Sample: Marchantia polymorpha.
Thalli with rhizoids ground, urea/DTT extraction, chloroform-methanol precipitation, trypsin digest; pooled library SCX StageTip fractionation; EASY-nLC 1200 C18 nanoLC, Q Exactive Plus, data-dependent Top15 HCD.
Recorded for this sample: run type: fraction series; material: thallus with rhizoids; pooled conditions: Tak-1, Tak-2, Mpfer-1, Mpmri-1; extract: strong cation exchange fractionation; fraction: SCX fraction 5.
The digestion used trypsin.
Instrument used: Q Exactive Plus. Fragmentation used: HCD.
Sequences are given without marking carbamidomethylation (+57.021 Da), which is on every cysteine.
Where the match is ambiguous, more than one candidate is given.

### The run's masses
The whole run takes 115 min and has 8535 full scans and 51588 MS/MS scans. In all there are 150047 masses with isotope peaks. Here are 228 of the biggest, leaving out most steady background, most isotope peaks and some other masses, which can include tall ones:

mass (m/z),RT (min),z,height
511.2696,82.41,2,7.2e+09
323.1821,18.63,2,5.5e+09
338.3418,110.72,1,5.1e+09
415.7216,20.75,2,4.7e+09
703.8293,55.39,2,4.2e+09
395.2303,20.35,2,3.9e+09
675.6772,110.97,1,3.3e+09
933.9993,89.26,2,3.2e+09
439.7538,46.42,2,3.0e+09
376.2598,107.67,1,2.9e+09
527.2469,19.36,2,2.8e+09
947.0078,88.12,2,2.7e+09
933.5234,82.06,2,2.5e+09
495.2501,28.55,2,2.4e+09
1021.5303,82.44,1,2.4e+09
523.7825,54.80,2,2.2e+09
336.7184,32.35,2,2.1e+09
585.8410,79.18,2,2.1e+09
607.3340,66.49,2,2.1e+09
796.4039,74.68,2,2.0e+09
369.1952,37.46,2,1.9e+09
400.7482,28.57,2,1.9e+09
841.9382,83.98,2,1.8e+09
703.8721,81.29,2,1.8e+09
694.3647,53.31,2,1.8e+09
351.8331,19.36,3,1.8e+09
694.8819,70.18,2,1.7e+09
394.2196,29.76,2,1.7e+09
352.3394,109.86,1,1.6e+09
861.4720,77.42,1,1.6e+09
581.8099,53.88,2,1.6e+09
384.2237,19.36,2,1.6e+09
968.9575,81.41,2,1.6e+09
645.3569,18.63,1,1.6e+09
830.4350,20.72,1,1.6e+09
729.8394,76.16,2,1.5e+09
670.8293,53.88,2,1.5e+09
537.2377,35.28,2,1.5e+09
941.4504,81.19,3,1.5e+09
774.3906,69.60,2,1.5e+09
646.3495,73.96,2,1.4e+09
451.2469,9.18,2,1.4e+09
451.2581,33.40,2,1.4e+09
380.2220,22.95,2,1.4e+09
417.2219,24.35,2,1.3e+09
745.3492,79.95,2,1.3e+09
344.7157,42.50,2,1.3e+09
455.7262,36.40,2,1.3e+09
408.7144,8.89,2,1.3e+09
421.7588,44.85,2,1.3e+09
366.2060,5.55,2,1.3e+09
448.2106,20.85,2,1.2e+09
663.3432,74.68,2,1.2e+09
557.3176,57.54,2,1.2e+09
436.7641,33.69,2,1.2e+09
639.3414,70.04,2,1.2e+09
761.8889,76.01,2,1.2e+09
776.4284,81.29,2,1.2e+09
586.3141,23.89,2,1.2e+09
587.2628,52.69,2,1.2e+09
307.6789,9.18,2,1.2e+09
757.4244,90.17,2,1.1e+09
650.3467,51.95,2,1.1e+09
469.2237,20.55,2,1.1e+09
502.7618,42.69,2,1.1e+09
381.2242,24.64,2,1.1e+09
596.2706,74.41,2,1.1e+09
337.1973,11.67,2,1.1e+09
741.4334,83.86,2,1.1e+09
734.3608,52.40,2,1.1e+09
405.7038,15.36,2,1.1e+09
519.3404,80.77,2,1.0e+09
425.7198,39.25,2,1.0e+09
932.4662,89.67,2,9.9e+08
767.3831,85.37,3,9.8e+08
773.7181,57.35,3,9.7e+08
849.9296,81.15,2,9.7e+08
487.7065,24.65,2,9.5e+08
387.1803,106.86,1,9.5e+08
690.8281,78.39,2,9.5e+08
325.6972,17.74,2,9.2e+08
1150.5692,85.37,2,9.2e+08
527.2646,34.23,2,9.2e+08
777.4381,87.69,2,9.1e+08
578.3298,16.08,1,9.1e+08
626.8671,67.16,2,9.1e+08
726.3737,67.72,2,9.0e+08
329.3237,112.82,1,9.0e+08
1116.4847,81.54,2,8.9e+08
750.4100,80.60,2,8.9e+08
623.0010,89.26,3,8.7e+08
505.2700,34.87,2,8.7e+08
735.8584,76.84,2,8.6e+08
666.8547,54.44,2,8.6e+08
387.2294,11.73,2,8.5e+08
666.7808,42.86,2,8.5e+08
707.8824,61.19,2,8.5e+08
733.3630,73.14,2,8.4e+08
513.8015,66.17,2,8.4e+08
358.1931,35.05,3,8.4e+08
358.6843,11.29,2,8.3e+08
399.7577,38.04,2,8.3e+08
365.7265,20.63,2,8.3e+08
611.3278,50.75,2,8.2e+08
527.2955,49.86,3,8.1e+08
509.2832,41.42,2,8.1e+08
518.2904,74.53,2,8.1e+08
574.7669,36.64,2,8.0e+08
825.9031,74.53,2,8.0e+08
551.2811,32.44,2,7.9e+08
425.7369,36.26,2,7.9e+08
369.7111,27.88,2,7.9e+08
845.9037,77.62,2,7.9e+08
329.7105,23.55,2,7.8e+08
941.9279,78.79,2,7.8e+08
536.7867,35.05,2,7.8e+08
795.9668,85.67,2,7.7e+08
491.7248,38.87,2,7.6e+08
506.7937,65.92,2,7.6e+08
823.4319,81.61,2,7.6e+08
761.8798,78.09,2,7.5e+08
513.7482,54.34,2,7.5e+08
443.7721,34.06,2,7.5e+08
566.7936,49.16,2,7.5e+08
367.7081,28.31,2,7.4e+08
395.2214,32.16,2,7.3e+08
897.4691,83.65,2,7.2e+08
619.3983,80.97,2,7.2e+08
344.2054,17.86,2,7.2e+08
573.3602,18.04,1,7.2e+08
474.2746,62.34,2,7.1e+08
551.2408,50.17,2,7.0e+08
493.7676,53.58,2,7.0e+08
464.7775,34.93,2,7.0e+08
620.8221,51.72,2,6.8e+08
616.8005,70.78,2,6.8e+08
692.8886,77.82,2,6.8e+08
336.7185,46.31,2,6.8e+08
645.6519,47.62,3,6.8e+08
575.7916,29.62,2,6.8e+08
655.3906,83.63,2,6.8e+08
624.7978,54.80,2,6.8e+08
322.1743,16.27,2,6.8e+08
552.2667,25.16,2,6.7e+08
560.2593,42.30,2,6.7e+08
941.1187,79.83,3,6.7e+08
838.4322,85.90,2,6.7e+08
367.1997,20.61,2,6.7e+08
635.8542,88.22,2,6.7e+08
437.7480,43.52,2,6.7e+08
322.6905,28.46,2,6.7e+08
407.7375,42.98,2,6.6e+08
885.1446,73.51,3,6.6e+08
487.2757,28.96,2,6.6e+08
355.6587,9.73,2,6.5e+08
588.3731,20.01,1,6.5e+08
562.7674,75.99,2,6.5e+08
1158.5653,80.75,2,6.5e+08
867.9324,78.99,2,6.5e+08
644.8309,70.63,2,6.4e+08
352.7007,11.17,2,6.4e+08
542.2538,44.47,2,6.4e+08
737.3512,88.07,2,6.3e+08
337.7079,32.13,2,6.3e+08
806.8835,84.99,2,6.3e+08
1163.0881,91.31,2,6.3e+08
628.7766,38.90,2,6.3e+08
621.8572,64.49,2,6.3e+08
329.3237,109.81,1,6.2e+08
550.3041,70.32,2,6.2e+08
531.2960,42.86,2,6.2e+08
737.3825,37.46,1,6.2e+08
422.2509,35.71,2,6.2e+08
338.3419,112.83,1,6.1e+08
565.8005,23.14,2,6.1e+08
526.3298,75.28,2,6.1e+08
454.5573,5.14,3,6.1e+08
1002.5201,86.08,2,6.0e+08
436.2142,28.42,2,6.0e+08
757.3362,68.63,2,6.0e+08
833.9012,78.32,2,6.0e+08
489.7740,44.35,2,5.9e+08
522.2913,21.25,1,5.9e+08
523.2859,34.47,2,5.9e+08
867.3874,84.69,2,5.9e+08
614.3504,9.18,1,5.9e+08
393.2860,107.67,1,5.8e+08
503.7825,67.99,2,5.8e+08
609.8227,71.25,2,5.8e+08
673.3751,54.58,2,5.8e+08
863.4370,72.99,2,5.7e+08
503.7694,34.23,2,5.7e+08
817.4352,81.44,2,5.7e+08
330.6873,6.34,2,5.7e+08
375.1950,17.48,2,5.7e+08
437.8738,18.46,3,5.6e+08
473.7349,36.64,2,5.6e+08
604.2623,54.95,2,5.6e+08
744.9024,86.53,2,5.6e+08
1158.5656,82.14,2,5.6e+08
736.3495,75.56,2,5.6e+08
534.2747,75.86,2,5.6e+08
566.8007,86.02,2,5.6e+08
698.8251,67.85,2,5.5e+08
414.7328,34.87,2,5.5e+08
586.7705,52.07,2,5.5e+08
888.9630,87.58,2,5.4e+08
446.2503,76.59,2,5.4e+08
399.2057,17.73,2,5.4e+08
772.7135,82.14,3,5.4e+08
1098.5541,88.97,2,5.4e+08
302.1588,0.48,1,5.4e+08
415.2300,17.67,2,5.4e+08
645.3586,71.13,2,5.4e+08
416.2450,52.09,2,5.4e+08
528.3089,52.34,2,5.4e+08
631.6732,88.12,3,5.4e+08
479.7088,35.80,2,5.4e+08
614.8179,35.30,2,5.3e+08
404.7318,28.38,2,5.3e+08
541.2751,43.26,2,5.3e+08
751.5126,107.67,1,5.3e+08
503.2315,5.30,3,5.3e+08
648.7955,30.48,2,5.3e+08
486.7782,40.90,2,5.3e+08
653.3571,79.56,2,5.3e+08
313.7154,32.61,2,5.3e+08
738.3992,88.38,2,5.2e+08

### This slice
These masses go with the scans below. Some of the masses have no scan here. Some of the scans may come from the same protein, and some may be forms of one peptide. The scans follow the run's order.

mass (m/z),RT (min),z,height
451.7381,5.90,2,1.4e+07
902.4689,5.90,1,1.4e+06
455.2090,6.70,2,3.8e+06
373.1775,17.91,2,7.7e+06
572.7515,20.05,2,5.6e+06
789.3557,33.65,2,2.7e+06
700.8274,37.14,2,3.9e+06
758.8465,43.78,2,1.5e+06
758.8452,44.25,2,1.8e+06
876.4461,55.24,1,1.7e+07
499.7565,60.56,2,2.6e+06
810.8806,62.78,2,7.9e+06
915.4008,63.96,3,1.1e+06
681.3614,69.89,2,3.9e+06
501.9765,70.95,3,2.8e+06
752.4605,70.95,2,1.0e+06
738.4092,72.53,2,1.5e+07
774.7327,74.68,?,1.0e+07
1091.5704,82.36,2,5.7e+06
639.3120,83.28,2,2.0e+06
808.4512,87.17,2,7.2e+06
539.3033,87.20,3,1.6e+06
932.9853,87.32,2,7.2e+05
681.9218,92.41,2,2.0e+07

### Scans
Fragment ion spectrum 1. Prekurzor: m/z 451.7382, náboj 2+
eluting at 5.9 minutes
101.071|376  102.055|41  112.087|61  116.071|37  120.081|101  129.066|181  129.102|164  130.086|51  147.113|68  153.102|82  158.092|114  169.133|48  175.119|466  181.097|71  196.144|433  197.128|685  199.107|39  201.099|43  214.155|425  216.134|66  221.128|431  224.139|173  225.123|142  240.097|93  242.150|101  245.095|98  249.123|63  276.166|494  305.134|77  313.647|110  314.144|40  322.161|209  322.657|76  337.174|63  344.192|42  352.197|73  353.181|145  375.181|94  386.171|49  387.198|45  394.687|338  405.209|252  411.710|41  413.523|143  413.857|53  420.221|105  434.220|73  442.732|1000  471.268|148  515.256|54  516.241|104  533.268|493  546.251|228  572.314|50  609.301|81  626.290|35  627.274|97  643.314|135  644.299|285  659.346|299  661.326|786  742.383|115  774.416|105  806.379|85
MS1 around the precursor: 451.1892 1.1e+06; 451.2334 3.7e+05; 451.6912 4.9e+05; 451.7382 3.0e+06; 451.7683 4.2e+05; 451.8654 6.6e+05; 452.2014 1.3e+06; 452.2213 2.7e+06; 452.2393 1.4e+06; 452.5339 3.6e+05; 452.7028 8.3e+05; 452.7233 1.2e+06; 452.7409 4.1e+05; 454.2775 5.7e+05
Peak assignments:
ion	m/z
y1	175.119
y2	276.166
y3	405.209
y4	533.268
y5	661.326
y6	774.416
b2	242.150
y1-NH3	158.092
y3-H2O	387.198
y4-H2O	515.256
y4-NH3	516.241
y5-H2O	643.314
y5-NH3	644.299
y5-H2O++	322.161
y5-NH3++	322.657
b2-H2O	224.139
b2-NH3	225.123
b3-H2O	352.197
b3-NH3	353.181
b5-H2O	609.301
a1	101.071
a2	214.155
prec-H2O++	442.732
E immonium	102.055
R-NH3 immonium	112.087
Possible sequences:
#1 QIQQETR - 99%
From: Vacuolar protein sorting-associated protein 11 homolog (Mp_3g04110, A0AAF6AX99)

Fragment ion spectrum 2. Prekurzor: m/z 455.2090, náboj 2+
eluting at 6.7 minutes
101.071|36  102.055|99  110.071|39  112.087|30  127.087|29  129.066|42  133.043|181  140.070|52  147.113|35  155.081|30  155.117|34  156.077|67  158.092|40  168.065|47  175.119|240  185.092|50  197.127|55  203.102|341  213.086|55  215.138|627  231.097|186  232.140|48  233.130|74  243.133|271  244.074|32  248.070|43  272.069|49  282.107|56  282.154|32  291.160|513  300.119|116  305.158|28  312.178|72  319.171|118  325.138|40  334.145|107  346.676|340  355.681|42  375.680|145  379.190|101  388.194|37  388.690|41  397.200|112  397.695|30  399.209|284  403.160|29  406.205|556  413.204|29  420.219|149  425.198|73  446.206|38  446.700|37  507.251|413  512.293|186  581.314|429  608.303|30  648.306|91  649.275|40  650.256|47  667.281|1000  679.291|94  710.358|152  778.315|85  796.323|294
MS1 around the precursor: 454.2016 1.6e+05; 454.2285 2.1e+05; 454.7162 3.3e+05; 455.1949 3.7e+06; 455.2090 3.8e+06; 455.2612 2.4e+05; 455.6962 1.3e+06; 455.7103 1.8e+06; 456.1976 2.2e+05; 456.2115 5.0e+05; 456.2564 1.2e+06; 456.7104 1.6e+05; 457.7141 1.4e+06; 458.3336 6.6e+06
Peak assignments:
ion	m/z
y1	175.119
y2	232.140
y3	319.171
y4	420.219
y5	507.251
y6	667.281
y6++	334.145
y7	796.323
b2	243.133
b3	403.160
y1-NH3	158.092
y6-H2O	649.275
y6-NH3	650.256
y6-H2O++	325.138
y7-H2O	778.315
a2	215.138
prec-H2O++	446.206
int CS	248.070
E immonium	102.055
R-NH3 immonium	112.087
C(cam) immonium	133.043
Possible sequences:
#1 LECSTSGR - 99%
From: Vacuolar protein sorting-associated protein 11 homolog (Mp_3g04110, A0AAF6AX99)

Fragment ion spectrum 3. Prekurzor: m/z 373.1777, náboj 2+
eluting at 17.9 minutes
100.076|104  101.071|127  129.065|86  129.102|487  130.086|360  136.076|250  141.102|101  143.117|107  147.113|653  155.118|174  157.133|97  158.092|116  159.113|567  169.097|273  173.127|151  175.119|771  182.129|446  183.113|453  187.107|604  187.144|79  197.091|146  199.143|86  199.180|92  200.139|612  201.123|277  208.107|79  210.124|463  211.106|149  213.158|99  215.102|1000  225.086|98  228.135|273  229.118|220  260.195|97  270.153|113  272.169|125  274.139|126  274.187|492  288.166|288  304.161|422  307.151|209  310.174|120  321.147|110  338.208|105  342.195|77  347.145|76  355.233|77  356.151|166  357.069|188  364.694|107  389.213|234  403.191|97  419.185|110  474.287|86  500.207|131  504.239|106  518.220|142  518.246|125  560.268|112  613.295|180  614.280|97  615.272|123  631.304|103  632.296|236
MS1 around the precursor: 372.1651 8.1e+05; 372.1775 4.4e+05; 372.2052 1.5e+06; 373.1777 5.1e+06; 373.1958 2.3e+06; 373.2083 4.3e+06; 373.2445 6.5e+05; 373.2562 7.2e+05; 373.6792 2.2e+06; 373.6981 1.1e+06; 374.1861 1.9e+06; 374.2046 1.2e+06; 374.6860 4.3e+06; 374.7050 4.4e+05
Peak assignments: nothing assigned
Possible sequences: unassigned

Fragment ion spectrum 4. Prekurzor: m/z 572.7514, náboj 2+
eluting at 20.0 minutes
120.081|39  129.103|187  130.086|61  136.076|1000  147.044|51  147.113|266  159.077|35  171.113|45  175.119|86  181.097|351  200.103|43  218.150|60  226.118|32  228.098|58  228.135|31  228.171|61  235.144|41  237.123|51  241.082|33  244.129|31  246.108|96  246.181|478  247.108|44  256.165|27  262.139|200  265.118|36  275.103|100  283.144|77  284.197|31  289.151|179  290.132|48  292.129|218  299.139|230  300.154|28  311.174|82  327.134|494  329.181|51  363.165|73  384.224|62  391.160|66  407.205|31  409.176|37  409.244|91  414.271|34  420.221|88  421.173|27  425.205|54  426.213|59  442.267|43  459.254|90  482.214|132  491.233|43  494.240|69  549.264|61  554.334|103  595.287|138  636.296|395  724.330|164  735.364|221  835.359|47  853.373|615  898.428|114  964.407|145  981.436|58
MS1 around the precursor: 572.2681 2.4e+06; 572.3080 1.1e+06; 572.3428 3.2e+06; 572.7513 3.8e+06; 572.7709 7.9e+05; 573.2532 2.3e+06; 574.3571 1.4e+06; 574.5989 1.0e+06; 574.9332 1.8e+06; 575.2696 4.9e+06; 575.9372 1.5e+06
Peak assignments:
ion	m/z
y1	175.119
y3	407.205
y4	494.240
y5	595.287
y6	724.330
y7	853.373
y8	981.436
b2	292.129
b3	421.173
y7-H2O	835.359
y8-NH3	964.407
y8-H2O++	482.214
b2-NH3	275.103
Y immonium	136.076
Possible sequences:
#1 YQEETSTMR - 99%
From: Vacuolar protein sorting-associated protein 11 homolog (Mp_3g04110, A0AAF6AX99)
Probable second peptide in the scan: SGTYVSEGTSR/2 at m/z 572.27, with b3 246.108, y4 420.221, y5 549.264, y6 636.296, y7 735.364, y8 898.428

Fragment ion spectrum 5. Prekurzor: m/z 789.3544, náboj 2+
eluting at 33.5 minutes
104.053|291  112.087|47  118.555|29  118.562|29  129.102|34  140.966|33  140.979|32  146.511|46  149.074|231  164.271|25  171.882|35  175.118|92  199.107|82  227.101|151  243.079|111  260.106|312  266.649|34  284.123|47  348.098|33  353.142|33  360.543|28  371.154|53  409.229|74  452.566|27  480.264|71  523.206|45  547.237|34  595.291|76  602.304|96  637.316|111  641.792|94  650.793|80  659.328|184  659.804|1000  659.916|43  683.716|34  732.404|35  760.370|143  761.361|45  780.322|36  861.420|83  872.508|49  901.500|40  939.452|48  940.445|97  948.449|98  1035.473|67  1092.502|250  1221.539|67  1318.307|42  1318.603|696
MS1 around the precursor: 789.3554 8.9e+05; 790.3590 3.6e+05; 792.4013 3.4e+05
Peak assignments:
ion	m/z
y1	175.118
y5	602.304
y6	659.328
y7	760.370
y8	861.420
y9	948.449
y10	1035.473
y11	1092.502
y12	1221.539
y13	1318.603
y13++	659.804
b2	260.106
y13-H2O++	650.793
b2-NH3	243.079
int PE-CO	199.107
int PE	227.101
int PEG	284.123
int PEGS	371.154
M immonium	104.053
R-NH3 immonium	112.087
Possible sequences:
#1 MQPEGSSTTGPACVR - 99%
From: Vacuolar protein sorting-associated protein 11 homolog (Mp_3g04110, A0AAF6AX99)

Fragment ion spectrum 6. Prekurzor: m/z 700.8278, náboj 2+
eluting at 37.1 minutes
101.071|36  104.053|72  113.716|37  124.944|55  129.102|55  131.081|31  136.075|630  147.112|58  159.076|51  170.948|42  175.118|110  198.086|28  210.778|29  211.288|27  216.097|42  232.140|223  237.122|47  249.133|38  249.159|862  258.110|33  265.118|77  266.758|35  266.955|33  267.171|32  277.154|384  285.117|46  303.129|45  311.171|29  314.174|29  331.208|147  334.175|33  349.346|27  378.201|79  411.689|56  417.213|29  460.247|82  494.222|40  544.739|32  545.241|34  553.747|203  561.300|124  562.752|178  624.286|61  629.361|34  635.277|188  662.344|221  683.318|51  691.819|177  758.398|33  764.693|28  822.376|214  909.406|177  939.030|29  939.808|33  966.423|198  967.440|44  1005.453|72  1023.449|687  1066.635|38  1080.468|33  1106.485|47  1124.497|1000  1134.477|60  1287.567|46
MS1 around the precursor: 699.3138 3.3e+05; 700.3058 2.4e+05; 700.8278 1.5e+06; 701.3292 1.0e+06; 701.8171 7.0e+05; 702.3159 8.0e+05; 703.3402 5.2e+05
Peak assignments:
ion	m/z
y1	175.118
y2	232.140
y3	331.208
y4	460.247
y5	561.300
y6	662.344
y7	822.376
y7++	411.689
y8	909.406
y9	966.423
y10	1023.449
y11	1124.497
y11++	562.752
y12	1287.567
b2	277.154
b3	378.201
y11-H2O	1106.485
y11-H2O++	553.747
y12-H2O++	635.277
b4-H2O	417.213
a2	249.159
prec-H2O++	691.819
int TG-CO	131.081
int TG	159.076
int TGG-H2O	198.086
int TGG	216.097
int YT-CO	237.122
int YT	265.118
int TGGS	303.129
Y immonium	136.075
Possible sequences:
#1 LYTGGSCTTEVGR - 99%
From: Uncharacterized protein (MARPO_1222s0001, A0A2R6VY40)

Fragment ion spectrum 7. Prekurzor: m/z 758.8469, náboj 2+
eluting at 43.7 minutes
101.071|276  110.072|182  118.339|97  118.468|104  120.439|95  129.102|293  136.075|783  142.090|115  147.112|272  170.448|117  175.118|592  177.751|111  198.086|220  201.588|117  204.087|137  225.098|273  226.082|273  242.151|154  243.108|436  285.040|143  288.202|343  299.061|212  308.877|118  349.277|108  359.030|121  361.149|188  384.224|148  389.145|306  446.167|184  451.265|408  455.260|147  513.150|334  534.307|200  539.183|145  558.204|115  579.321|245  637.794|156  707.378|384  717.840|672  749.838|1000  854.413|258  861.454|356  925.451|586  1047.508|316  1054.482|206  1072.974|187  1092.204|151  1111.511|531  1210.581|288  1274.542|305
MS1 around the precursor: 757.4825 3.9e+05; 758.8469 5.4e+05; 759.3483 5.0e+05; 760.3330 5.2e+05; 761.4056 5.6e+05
Peak assignments:
ion	m/z
y1	175.118
y2	288.202
y3	451.265
y4	579.321
y5	707.378
y6	854.413
y7	925.451
y8	1054.482
y9	1111.511
y10++	637.794
b2	243.108
y7-CH4SO	861.454
y10-CH4SO	1210.581
b2-H2O	225.098
b2-NH3	226.082
b3-NH3	389.145
b4-NH3	446.167
a1	101.071
prec-H2O++	749.838
Y immonium	136.075
Possible sequences:
#1 QNYGEAM(ox)QQYIR - 99%
From: Vacuolar protein sorting-associated protein 11 homolog (Mp_3g04110, A0AAF6AX99)

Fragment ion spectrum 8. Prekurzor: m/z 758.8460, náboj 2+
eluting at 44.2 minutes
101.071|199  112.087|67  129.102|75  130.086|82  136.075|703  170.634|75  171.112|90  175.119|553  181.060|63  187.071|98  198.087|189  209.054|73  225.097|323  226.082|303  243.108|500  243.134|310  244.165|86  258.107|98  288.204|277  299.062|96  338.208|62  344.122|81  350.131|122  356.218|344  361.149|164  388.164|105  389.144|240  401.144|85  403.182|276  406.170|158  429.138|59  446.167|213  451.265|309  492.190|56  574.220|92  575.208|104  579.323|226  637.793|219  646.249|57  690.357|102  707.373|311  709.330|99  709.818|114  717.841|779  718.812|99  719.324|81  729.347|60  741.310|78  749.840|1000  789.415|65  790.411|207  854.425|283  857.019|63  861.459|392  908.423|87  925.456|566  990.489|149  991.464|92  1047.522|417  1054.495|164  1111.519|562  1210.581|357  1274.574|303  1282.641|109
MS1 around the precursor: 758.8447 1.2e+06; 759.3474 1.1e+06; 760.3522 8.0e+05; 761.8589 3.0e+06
The same precursor as scan 7. The peaks in common include that scan's y3, y4, y5, y6, y7, y8, y9 and y10++.
Peak assignments:
ion	m/z
y1	175.119
y2	288.204
y3	451.265
y4	579.323
y5	707.373
y6	854.425
y7	925.456
y8	1054.495
y9	1111.519
y10	1274.574
y10++	637.793
b2	243.108
b3	406.170
y5-NH3	690.357
y7-CH4SO	861.459
y7-NH3	908.423
y9-CH4SO	1047.522
y10-CH4SO	1210.581
b2-H2O	225.097
b2-NH3	226.082
b3-H2O	388.164
b3-NH3	389.144
b4-NH3	446.167
b5-H2O	574.220
b5-NH3	575.208
b6-NH3	646.249
a1	101.071
prec-H2O++	749.840
int GE	187.071
int GEA	258.107
int YGE	350.131
R-NH3 immonium	112.087
Y immonium	136.075
Possible sequences:
#1 QNYGEAM(ox)QQYIR - 99%
From: Vacuolar protein sorting-associated protein 11 homolog (Mp_3g04110, A0AAF6AX99)

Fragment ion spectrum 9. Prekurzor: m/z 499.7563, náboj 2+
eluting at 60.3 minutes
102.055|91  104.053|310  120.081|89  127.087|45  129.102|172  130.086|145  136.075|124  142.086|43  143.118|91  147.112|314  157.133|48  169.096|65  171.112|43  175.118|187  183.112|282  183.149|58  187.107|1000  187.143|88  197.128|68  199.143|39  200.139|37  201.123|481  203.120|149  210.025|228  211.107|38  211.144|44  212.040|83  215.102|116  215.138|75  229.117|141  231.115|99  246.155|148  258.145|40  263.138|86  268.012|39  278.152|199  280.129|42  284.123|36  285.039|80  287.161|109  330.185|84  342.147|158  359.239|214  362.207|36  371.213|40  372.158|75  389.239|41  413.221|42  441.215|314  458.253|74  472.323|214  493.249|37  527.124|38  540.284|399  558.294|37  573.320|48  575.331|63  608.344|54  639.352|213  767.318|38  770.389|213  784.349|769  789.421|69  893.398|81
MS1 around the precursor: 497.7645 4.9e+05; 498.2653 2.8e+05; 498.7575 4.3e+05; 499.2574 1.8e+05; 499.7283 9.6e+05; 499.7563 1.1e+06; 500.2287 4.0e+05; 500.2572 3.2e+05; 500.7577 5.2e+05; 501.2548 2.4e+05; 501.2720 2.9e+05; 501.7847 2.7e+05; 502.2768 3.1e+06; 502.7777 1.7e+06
Peak assignments:
ion	m/z
y1	147.112
y2	278.152
y3	441.215
y4	540.284
y5	639.352
y6	770.389
b2	229.117
b5	558.294
y1-H2O	129.102
y1-NH3	130.086
b2-H2O	211.107
b3-H2O	342.147
a1	102.055
a2	201.123
int VMV	330.185
int VVY	362.207
int MVVY	493.249
M immonium	104.053
Y immonium	136.075
Possible sequences:
#1 EVMVVYMK - 99%
From: Vacuolar protein sorting-associated protein 11 homolog (Mp_3g04110, A0AAF6AX99)

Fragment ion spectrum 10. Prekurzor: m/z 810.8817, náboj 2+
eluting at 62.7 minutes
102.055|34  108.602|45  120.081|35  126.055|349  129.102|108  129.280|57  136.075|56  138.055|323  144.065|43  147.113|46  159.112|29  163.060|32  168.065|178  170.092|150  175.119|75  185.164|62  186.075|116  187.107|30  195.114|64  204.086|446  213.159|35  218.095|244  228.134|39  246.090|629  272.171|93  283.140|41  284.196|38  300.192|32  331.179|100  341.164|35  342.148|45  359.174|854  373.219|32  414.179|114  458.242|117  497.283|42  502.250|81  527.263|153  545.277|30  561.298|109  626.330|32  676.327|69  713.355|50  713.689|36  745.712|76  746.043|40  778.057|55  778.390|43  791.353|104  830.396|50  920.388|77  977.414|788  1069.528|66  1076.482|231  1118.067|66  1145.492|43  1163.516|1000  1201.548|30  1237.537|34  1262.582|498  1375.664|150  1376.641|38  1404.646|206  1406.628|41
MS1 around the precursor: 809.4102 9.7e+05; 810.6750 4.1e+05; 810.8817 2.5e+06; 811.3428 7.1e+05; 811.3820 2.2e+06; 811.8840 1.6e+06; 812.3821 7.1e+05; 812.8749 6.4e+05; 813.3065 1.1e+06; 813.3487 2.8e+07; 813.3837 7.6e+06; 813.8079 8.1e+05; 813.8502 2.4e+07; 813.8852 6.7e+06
Peak assignments:
ion	m/z
y1	175.119
y2	272.171
y3	373.219
y5	561.298
y6	676.327
y7	791.353
y8	920.388
y9	977.414
y10	1076.482
y11	1163.516
y12	1262.582
y13	1375.664
b2	246.090
b3	359.174
b4	458.242
b5	545.277
b3-H2O	341.164
b3-NH3	342.148
b5-H2O	527.263
b6-H2O	626.330
a2	218.095
a3	331.179
int VS-CO	159.112
int LV-CO	185.164
int VS	187.107
int LV	213.159
int LVS	300.192
E immonium	102.055
Possible sequences:
#1 NMLVSVGEDDTSTPR - 99%
From: Vacuolar protein sorting-associated protein 11 homolog (Mp_3g04110, A0AAF6AX99)

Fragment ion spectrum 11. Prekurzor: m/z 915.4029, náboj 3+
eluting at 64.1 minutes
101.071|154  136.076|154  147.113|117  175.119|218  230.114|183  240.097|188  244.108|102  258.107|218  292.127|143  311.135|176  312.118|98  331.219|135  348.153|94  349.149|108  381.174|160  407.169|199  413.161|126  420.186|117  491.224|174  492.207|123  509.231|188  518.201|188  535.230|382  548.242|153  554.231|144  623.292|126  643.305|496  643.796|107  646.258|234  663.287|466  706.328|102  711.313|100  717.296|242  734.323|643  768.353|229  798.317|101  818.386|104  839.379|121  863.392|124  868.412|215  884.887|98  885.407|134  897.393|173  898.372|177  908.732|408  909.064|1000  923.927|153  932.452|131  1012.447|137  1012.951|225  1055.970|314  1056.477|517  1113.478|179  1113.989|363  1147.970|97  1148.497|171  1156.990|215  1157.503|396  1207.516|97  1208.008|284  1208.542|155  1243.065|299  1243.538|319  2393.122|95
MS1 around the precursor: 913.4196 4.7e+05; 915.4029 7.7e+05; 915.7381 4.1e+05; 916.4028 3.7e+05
Peak assignments:
ion	m/z
y1	175.119
y2	331.219
y12++	768.353
y14++	868.412
y15++	932.452
y16++	1012.447
y17++	1055.970
y18++	1113.478
y19++	1156.990
y20++	1207.516
y21++	1243.065
b2	258.107
y15-NH3++	923.927
y19-NH3++	1148.497
b2-H2O	240.097
b3-H2O	311.135
b3-NH3	312.118
b4-NH3	413.161
a1	101.071
a2	230.114
prec-H2O+++	908.732
prec-NH3+++	909.064
int FEA	348.153
y16++ isotope	1012.951
y17++ isotope	1056.477
y18++ isotope	1113.989
y20++ isotope	1208.008
Possible sequences:
#1 QEATSDSCQTVNEEEIFEAQDRR isolated at M+2 - 95%
From: MPN domain-containing protein (Mp_1g14340, A0AAF6AQ26)

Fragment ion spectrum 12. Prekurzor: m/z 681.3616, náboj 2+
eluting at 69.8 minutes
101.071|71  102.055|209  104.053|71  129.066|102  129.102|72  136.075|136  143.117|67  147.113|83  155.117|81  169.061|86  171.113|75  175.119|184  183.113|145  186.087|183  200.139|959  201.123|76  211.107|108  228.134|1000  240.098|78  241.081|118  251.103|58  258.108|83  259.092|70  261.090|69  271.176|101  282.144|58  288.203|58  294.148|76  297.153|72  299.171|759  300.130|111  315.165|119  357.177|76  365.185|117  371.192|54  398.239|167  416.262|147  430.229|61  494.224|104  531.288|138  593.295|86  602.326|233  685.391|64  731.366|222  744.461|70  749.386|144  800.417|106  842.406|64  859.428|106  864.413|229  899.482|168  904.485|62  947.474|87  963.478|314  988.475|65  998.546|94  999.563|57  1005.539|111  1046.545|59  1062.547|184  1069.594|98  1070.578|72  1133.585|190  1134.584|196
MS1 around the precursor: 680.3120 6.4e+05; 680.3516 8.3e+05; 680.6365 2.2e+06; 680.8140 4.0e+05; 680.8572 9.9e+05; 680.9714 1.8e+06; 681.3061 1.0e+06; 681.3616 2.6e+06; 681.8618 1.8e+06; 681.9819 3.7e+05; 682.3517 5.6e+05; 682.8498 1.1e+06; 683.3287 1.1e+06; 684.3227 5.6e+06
Peak assignments:
ion	m/z
y1	147.113
y2	294.148
y3	365.185
y4	494.224
y5	593.295
y7	749.386
y8	864.413
y9	963.478
y10	1062.547
y11	1133.585
b2	228.134
b3	299.171
b4	398.239
y1-H2O	129.102
y4-CH4SO	430.229
y7-CH4SO	685.391
y8-CH4SO	800.417
y9-CH4SO	899.482
y10-CH4SO	998.546
y11-CH4SO	1069.594
b2-NH3	211.107
b3-NH3	282.144
a2	200.139
a3	271.176
int AV-CO	143.117
int AV	171.113
int VVDG	371.192
E immonium	102.055
M immonium	104.053
y11 isotope	1134.584
Possible sequences:
#1 NLAVVDGVVEAM(ox)K isolated at M+1 - 90%
From: glycerophosphodiester phosphodiesterase (AXG93_537s1030, A0A176WEJ8)

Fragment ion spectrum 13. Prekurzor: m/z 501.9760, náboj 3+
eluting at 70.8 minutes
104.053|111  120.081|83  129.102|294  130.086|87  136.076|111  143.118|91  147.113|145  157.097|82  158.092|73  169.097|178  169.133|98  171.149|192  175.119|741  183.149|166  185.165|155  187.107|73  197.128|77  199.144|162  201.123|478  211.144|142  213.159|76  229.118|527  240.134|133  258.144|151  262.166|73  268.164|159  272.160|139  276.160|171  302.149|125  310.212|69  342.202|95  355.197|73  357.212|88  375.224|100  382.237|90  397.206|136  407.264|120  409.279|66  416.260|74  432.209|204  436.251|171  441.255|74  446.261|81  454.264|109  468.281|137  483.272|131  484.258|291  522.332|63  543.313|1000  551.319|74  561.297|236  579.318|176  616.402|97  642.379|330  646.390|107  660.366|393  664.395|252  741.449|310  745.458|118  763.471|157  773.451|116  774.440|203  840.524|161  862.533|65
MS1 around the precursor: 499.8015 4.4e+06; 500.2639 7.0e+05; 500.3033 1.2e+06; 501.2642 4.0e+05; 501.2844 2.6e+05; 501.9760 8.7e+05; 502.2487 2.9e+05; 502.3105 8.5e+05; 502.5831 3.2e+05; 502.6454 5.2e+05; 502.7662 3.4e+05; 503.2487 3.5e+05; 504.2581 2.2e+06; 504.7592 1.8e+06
Peak assignments:
ion	m/z
y1	147.113
y2	276.160
y3	375.224
y4	446.261
y5	543.313
y5++	272.160
y6	642.379
y7	741.449
y8	840.524
y12+++	416.260
b2	258.144
b3	355.197
b4	454.264
b5	551.319
b6	664.395
b7	763.471
b7++	382.237
b8	862.533
y1-H2O	129.102
y1-NH3	130.086
y3-H2O	357.212
b2-H2O	240.134
b3-H2O++	169.097
b4-H2O	436.251
b6-H2O	646.390
b7-H2O	745.458
int VPA	268.164
int VPI	310.212
int PAVE	397.206
int PVPI	407.264
int VPIV	409.279
Possible sequences:
#1 EKPVPIVVVPAVEK - 99%
From: Vacuolar protein sorting-associated protein 11 homolog (Mp_3g04110, A0AAF6AX99)

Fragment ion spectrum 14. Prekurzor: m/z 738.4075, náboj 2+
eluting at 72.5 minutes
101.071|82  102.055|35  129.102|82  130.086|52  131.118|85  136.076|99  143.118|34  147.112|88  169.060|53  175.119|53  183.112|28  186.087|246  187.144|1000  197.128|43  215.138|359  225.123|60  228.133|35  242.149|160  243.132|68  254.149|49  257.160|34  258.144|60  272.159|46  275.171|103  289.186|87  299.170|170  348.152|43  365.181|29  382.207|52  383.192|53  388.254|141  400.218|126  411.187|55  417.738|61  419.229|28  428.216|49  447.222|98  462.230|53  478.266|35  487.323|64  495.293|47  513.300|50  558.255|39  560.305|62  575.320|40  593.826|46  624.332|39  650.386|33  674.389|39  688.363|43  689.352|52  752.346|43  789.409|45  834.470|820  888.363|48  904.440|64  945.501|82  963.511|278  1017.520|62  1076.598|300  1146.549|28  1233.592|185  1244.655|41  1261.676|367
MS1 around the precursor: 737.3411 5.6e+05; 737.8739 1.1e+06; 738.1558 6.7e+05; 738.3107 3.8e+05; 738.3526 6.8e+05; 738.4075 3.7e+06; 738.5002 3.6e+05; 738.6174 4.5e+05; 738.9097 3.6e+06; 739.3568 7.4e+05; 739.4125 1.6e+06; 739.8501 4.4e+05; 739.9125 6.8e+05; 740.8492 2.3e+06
Peak assignments:
ion	m/z
y1	147.112
y2	275.171
y3	388.254
y4	487.323
y5	650.386
y7	834.470
y7++	417.738
y8	963.511
y9	1076.598
y11	1261.676
b2	215.138
b3	272.159
b4	400.218
b5	513.300
y1-H2O	129.102
y1-NH3	130.086
y2-H2O	257.160
y2-NH3	258.144
y8-H2O	945.501
y10-H2O++	593.826
y11-NH3	1244.655
b2-H2O	197.128
b3-H2O	254.149
b4-H2O	382.207
b4-NH3	383.192
b5-H2O	495.293
b6-H2O	624.332
a2	187.144
int GQ	186.087
int LE-H2O	225.123
int QL	242.149
int LE	243.132
int IGQ	299.170
int PSY	348.152
int GQLE	428.216
int PSYV	447.222
int PSYVI	560.305
int PSYVIQ	688.363
Q immonium	101.071
E immonium	102.055
Y immonium	136.076
Possible sequences:
#1 TIGQLEPSYVIQK - 99%
From: Vacuolar protein sorting-associated protein 11 homolog (Mp_3g04110, A0AAF6AX99)

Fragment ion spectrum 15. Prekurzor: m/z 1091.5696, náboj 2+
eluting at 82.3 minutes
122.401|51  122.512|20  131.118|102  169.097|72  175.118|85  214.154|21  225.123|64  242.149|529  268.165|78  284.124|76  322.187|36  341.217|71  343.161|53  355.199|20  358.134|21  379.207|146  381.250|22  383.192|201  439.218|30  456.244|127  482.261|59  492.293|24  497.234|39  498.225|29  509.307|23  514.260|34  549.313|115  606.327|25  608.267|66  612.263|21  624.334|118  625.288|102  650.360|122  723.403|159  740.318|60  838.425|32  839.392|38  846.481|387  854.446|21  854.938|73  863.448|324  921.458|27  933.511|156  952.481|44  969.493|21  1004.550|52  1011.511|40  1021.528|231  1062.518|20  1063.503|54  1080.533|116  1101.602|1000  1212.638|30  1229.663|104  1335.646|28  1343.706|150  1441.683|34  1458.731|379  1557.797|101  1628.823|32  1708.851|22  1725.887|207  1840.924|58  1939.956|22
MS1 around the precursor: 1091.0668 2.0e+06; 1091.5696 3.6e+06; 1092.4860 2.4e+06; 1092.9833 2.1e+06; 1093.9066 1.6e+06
Peak assignments:
ion	m/z
y1	175.118
y2	322.187
y3	379.207
y4	492.293
y5	549.313
y6	650.360
y8	846.481
y9	933.511
y10	1004.550
y11	1101.602
y12	1229.663
y13	1343.706
y14	1458.731
y15	1557.797
y16	1628.823
y17	1725.887
y17++	863.448
y18	1840.924
b2	242.149
b3	341.217
b4	456.244
b6	624.334
b7	723.403
b8	838.425
b10	1080.533
b13	1335.646
y12-NH3	1212.638
y17-NH3	1708.851
y17-H2O++	854.446
y17-NH3++	854.938
b2-NH3	225.123
b4-NH3	439.218
b6-H2O	606.327
b10-H2O	1062.518
b10-NH3	1063.503
a2	214.154
int PA	169.097
int PAV	268.165
int DPA	284.124
int QVD	343.161
int ASPV	355.199
int DNQ	358.134
int VDPA	383.192
int PAVDN	497.234
int PAVDNQ	625.288
Possible sequences:
#1 LQVDPAVDNQPASPVTGLGFR isolated at M+1 - 99%
From: Vacuolar protein sorting-associated protein 11 homolog (Mp_3g04110, A0AAF6AX99)

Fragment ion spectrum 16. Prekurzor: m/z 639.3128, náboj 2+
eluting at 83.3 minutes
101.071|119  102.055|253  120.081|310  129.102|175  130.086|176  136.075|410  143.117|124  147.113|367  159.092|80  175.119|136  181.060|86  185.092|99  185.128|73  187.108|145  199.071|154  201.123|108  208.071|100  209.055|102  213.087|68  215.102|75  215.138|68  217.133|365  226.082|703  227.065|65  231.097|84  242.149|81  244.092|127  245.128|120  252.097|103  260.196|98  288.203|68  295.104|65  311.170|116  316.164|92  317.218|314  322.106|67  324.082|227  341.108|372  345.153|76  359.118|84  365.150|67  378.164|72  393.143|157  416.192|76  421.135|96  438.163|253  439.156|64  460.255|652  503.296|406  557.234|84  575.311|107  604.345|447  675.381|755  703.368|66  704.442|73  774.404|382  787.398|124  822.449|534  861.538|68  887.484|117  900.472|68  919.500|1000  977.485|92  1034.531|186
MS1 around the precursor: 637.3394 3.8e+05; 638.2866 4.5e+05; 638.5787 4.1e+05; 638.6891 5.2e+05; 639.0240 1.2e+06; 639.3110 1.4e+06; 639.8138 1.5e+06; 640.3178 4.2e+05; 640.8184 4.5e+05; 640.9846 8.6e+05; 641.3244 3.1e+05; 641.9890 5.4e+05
Peak assignments:
ion	m/z
y1	147.113
y2	260.196
y3	317.218
y4	503.296
y5	604.345
y6	675.381
y7	822.449
y8	919.500
y8++	460.255
y9	1034.531
b2	244.092
b3	359.118
y1-H2O	129.102
y1-NH3	130.086
b2-H2O	226.082
b2-NH3	227.065
b3-H2O	341.108
b4-H2O	438.163
a1	102.055
int DP-CO	185.092
int DP	213.087
int PF-CO	217.133
int PF	245.128
int PFA	316.164
int TWG	345.153
int ATWG	416.192
F immonium	120.081
W immonium	159.092
Possible sequences:
#1 ENDPFATWGLK - 99%
From: Vacuolar protein sorting-associated protein 11 homolog (Mp_3g04110, A0AAF6AX99)

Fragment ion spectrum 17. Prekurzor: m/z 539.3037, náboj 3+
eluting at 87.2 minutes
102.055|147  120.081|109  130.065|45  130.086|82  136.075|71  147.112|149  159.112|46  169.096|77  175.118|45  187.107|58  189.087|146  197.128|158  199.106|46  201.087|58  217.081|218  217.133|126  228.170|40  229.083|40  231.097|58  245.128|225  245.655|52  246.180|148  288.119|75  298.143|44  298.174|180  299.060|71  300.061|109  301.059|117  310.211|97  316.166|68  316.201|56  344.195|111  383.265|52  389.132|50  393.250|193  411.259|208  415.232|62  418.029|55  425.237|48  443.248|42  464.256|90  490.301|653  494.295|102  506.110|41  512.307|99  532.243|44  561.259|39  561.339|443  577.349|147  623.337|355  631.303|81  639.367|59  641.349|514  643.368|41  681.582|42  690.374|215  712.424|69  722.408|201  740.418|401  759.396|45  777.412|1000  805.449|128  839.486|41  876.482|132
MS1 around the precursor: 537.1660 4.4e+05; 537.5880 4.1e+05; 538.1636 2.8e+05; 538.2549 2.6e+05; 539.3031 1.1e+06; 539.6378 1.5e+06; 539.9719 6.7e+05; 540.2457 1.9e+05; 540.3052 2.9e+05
Peak assignments:
ion	m/z
y1	147.112
y2	246.180
y3	393.250
y3++	197.128
y4	490.301
y4++	245.655
y5	561.339
y6	690.374
y7	777.412
y8	876.482
b2	199.106
b3	298.174
b4	411.259
b5	512.307
b6	641.349
b7	740.418
b8	839.486
y1-NH3	130.086
y2-H2O	228.170
y7-H2O	759.396
b5-H2O	494.295
b6-H2O	623.337
b7-H2O	722.408
a4	383.265
a7	712.424
int VS-CO	159.112
int AP	169.096
int VS	187.107
int SE-CO	189.087
int EA	201.087
int SE	217.081
int PF-CO	217.133
int TE	231.097
int PF	245.128
int SEA	288.119
int PVL	310.211
int APF	316.166
int PFV	344.195
int APFV	415.232
int VLTE	443.248
int PVLTEV	639.367
E immonium	102.055
F immonium	120.081
Possible sequences:
#1 TPVLTEVVSEAPFVK - 99%
From: Vacuolar protein sorting-associated protein 11 homolog (Mp_3g04110, A0AAF6AX99)

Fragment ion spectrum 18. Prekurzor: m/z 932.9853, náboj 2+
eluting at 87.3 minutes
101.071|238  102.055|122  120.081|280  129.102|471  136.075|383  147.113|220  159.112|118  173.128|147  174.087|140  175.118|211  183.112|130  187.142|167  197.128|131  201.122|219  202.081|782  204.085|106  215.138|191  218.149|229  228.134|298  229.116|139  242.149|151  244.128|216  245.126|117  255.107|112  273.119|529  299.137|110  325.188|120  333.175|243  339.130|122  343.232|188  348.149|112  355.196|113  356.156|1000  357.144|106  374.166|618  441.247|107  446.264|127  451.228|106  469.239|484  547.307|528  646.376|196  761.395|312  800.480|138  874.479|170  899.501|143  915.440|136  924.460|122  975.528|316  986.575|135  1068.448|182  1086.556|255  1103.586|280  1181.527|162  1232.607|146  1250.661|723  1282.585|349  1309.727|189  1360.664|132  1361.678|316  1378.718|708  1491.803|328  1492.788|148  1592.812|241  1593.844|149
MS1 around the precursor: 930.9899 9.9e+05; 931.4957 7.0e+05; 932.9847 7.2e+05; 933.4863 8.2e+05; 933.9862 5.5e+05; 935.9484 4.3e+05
Peak assignments: nothing assigned
Possible sequences: unidentified

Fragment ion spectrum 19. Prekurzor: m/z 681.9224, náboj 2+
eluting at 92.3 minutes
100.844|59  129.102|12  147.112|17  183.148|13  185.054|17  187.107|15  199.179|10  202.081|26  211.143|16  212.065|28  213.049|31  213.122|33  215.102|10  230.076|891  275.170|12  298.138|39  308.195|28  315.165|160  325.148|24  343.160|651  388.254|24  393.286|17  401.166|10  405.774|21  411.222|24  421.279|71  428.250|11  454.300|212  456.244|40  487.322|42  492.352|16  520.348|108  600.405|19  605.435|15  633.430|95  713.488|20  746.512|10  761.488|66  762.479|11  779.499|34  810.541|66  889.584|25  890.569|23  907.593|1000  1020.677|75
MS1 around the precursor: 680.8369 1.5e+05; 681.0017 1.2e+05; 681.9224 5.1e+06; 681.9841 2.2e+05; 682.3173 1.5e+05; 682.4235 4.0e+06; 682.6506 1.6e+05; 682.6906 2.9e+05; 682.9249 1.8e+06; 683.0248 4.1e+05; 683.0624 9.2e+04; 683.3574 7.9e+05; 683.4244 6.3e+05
Peak assignments:
ion	m/z
y1	147.112
y2	275.170
y3	388.254
y4	487.322
y5	600.405
y6	713.488
y7	810.541
y7++	405.774
y8	907.593
y8++	454.300
y9	1020.677
b2	230.076
b3	343.160
b4	456.244
y1-H2O	129.102
y8-NH3	890.569
b2-H2O	212.065
b2-NH3	213.049
b3-H2O	325.148
a2	202.081
a3	315.165
a4	428.250
int LP-CO	183.148
int LP	211.143
int LPP	308.195
int LLPP	421.279
int PPLIV	520.348
int PPLIVL	633.430
Possible sequences:
#1 DNLLPPLIVLQK - 99%
From: Vacuolar protein sorting-associated protein 11 homolog (Mp_3g04110, A0AAF6AX99)

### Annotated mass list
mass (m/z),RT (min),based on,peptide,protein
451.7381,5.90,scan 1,QIQQETR,Vacuolar protein sorting-associated protein 11 homolog (A0AAF6AX99)
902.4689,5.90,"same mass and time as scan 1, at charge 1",QIQQETR,Vacuolar protein sorting-associated protein 11 homolog (A0AAF6AX99)
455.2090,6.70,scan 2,LECSTSGR,Vacuolar protein sorting-associated protein 11 homolog (A0AAF6AX99)
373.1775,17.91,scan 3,no label,-
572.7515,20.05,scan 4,YQEETSTMR,Vacuolar protein sorting-associated protein 11 homolog (A0AAF6AX99)
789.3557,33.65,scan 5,MQPEGSSTTGPACVR,Vacuolar protein sorting-associated protein 11 homolog (A0AAF6AX99)
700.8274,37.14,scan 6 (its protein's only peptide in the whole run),LYTGGSCTTEVGR,Uncharacterized protein (A0A2R6VY40) (rests on one peptide)
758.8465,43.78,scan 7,QNYGEAM(ox)QQYIR,Vacuolar protein sorting-associated protein 11 homolog (A0AAF6AX99)
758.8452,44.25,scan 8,QNYGEAM(ox)QQYIR,Vacuolar protein sorting-associated protein 11 homolog (A0AAF6AX99)
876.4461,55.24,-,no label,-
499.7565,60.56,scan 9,EVMVVYMK,Vacuolar protein sorting-associated protein 11 homolog (A0AAF6AX99)
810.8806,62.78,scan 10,NMLVSVGEDDTSTPR,Vacuolar protein sorting-associated protein 11 homolog (A0AAF6AX99)
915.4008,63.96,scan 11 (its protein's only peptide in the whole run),QEATSDSCQTVNEEEIFEAQDRR isolated at M+2,MPN domain-containing protein (A0AAF6AQ26) (rests on one peptide)
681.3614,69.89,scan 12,NLAVVDGVVEAM(ox)K isolated at M+1,glycerophosphodiester phosphodiesterase (A0A176WEJ8)
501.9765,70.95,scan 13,EKPVPIVVVPAVEK,Vacuolar protein sorting-associated protein 11 homolog (A0AAF6AX99)
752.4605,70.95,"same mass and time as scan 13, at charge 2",EKPVPIVVVPAVEK,Vacuolar protein sorting-associated protein 11 homolog (A0AAF6AX99)
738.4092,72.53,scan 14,TIGQLEPSYVIQK,Vacuolar protein sorting-associated protein 11 homolog (A0AAF6AX99)
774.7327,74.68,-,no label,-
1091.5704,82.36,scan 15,LQVDPAVDNQPASPVTGLGFR isolated at M+1,Vacuolar protein sorting-associated protein 11 homolog (A0AAF6AX99)
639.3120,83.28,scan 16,ENDPFATWGLK,Vacuolar protein sorting-associated protein 11 homolog (A0AAF6AX99)
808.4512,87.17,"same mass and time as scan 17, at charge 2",TPVLTEVVSEAPFVK,Vacuolar protein sorting-associated protein 11 homolog (A0AAF6AX99)
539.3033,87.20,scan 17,TPVLTEVVSEAPFVK,Vacuolar protein sorting-associated protein 11 homolog (A0AAF6AX99)
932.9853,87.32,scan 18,no label,-
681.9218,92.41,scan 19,DNLLPPLIVLQK,Vacuolar protein sorting-associated protein 11 homolog (A0AAF6AX99)

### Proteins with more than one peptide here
- Scans 1, 2, 4, 5, 7, 8, 9, 10, 13, 14, 15, 16, 17 and 19: 13 peptides of Vacuolar protein sorting-associated protein 11 homolog (Mp_3g04110, A0AAF6AX99). These scans cover residues 27-34, 76-90, 104-118, 173-193, 384-408, 624-638, 655-665, 685-698, 758-765, 819-830, 849-855 and 867-875 of its 998 residues.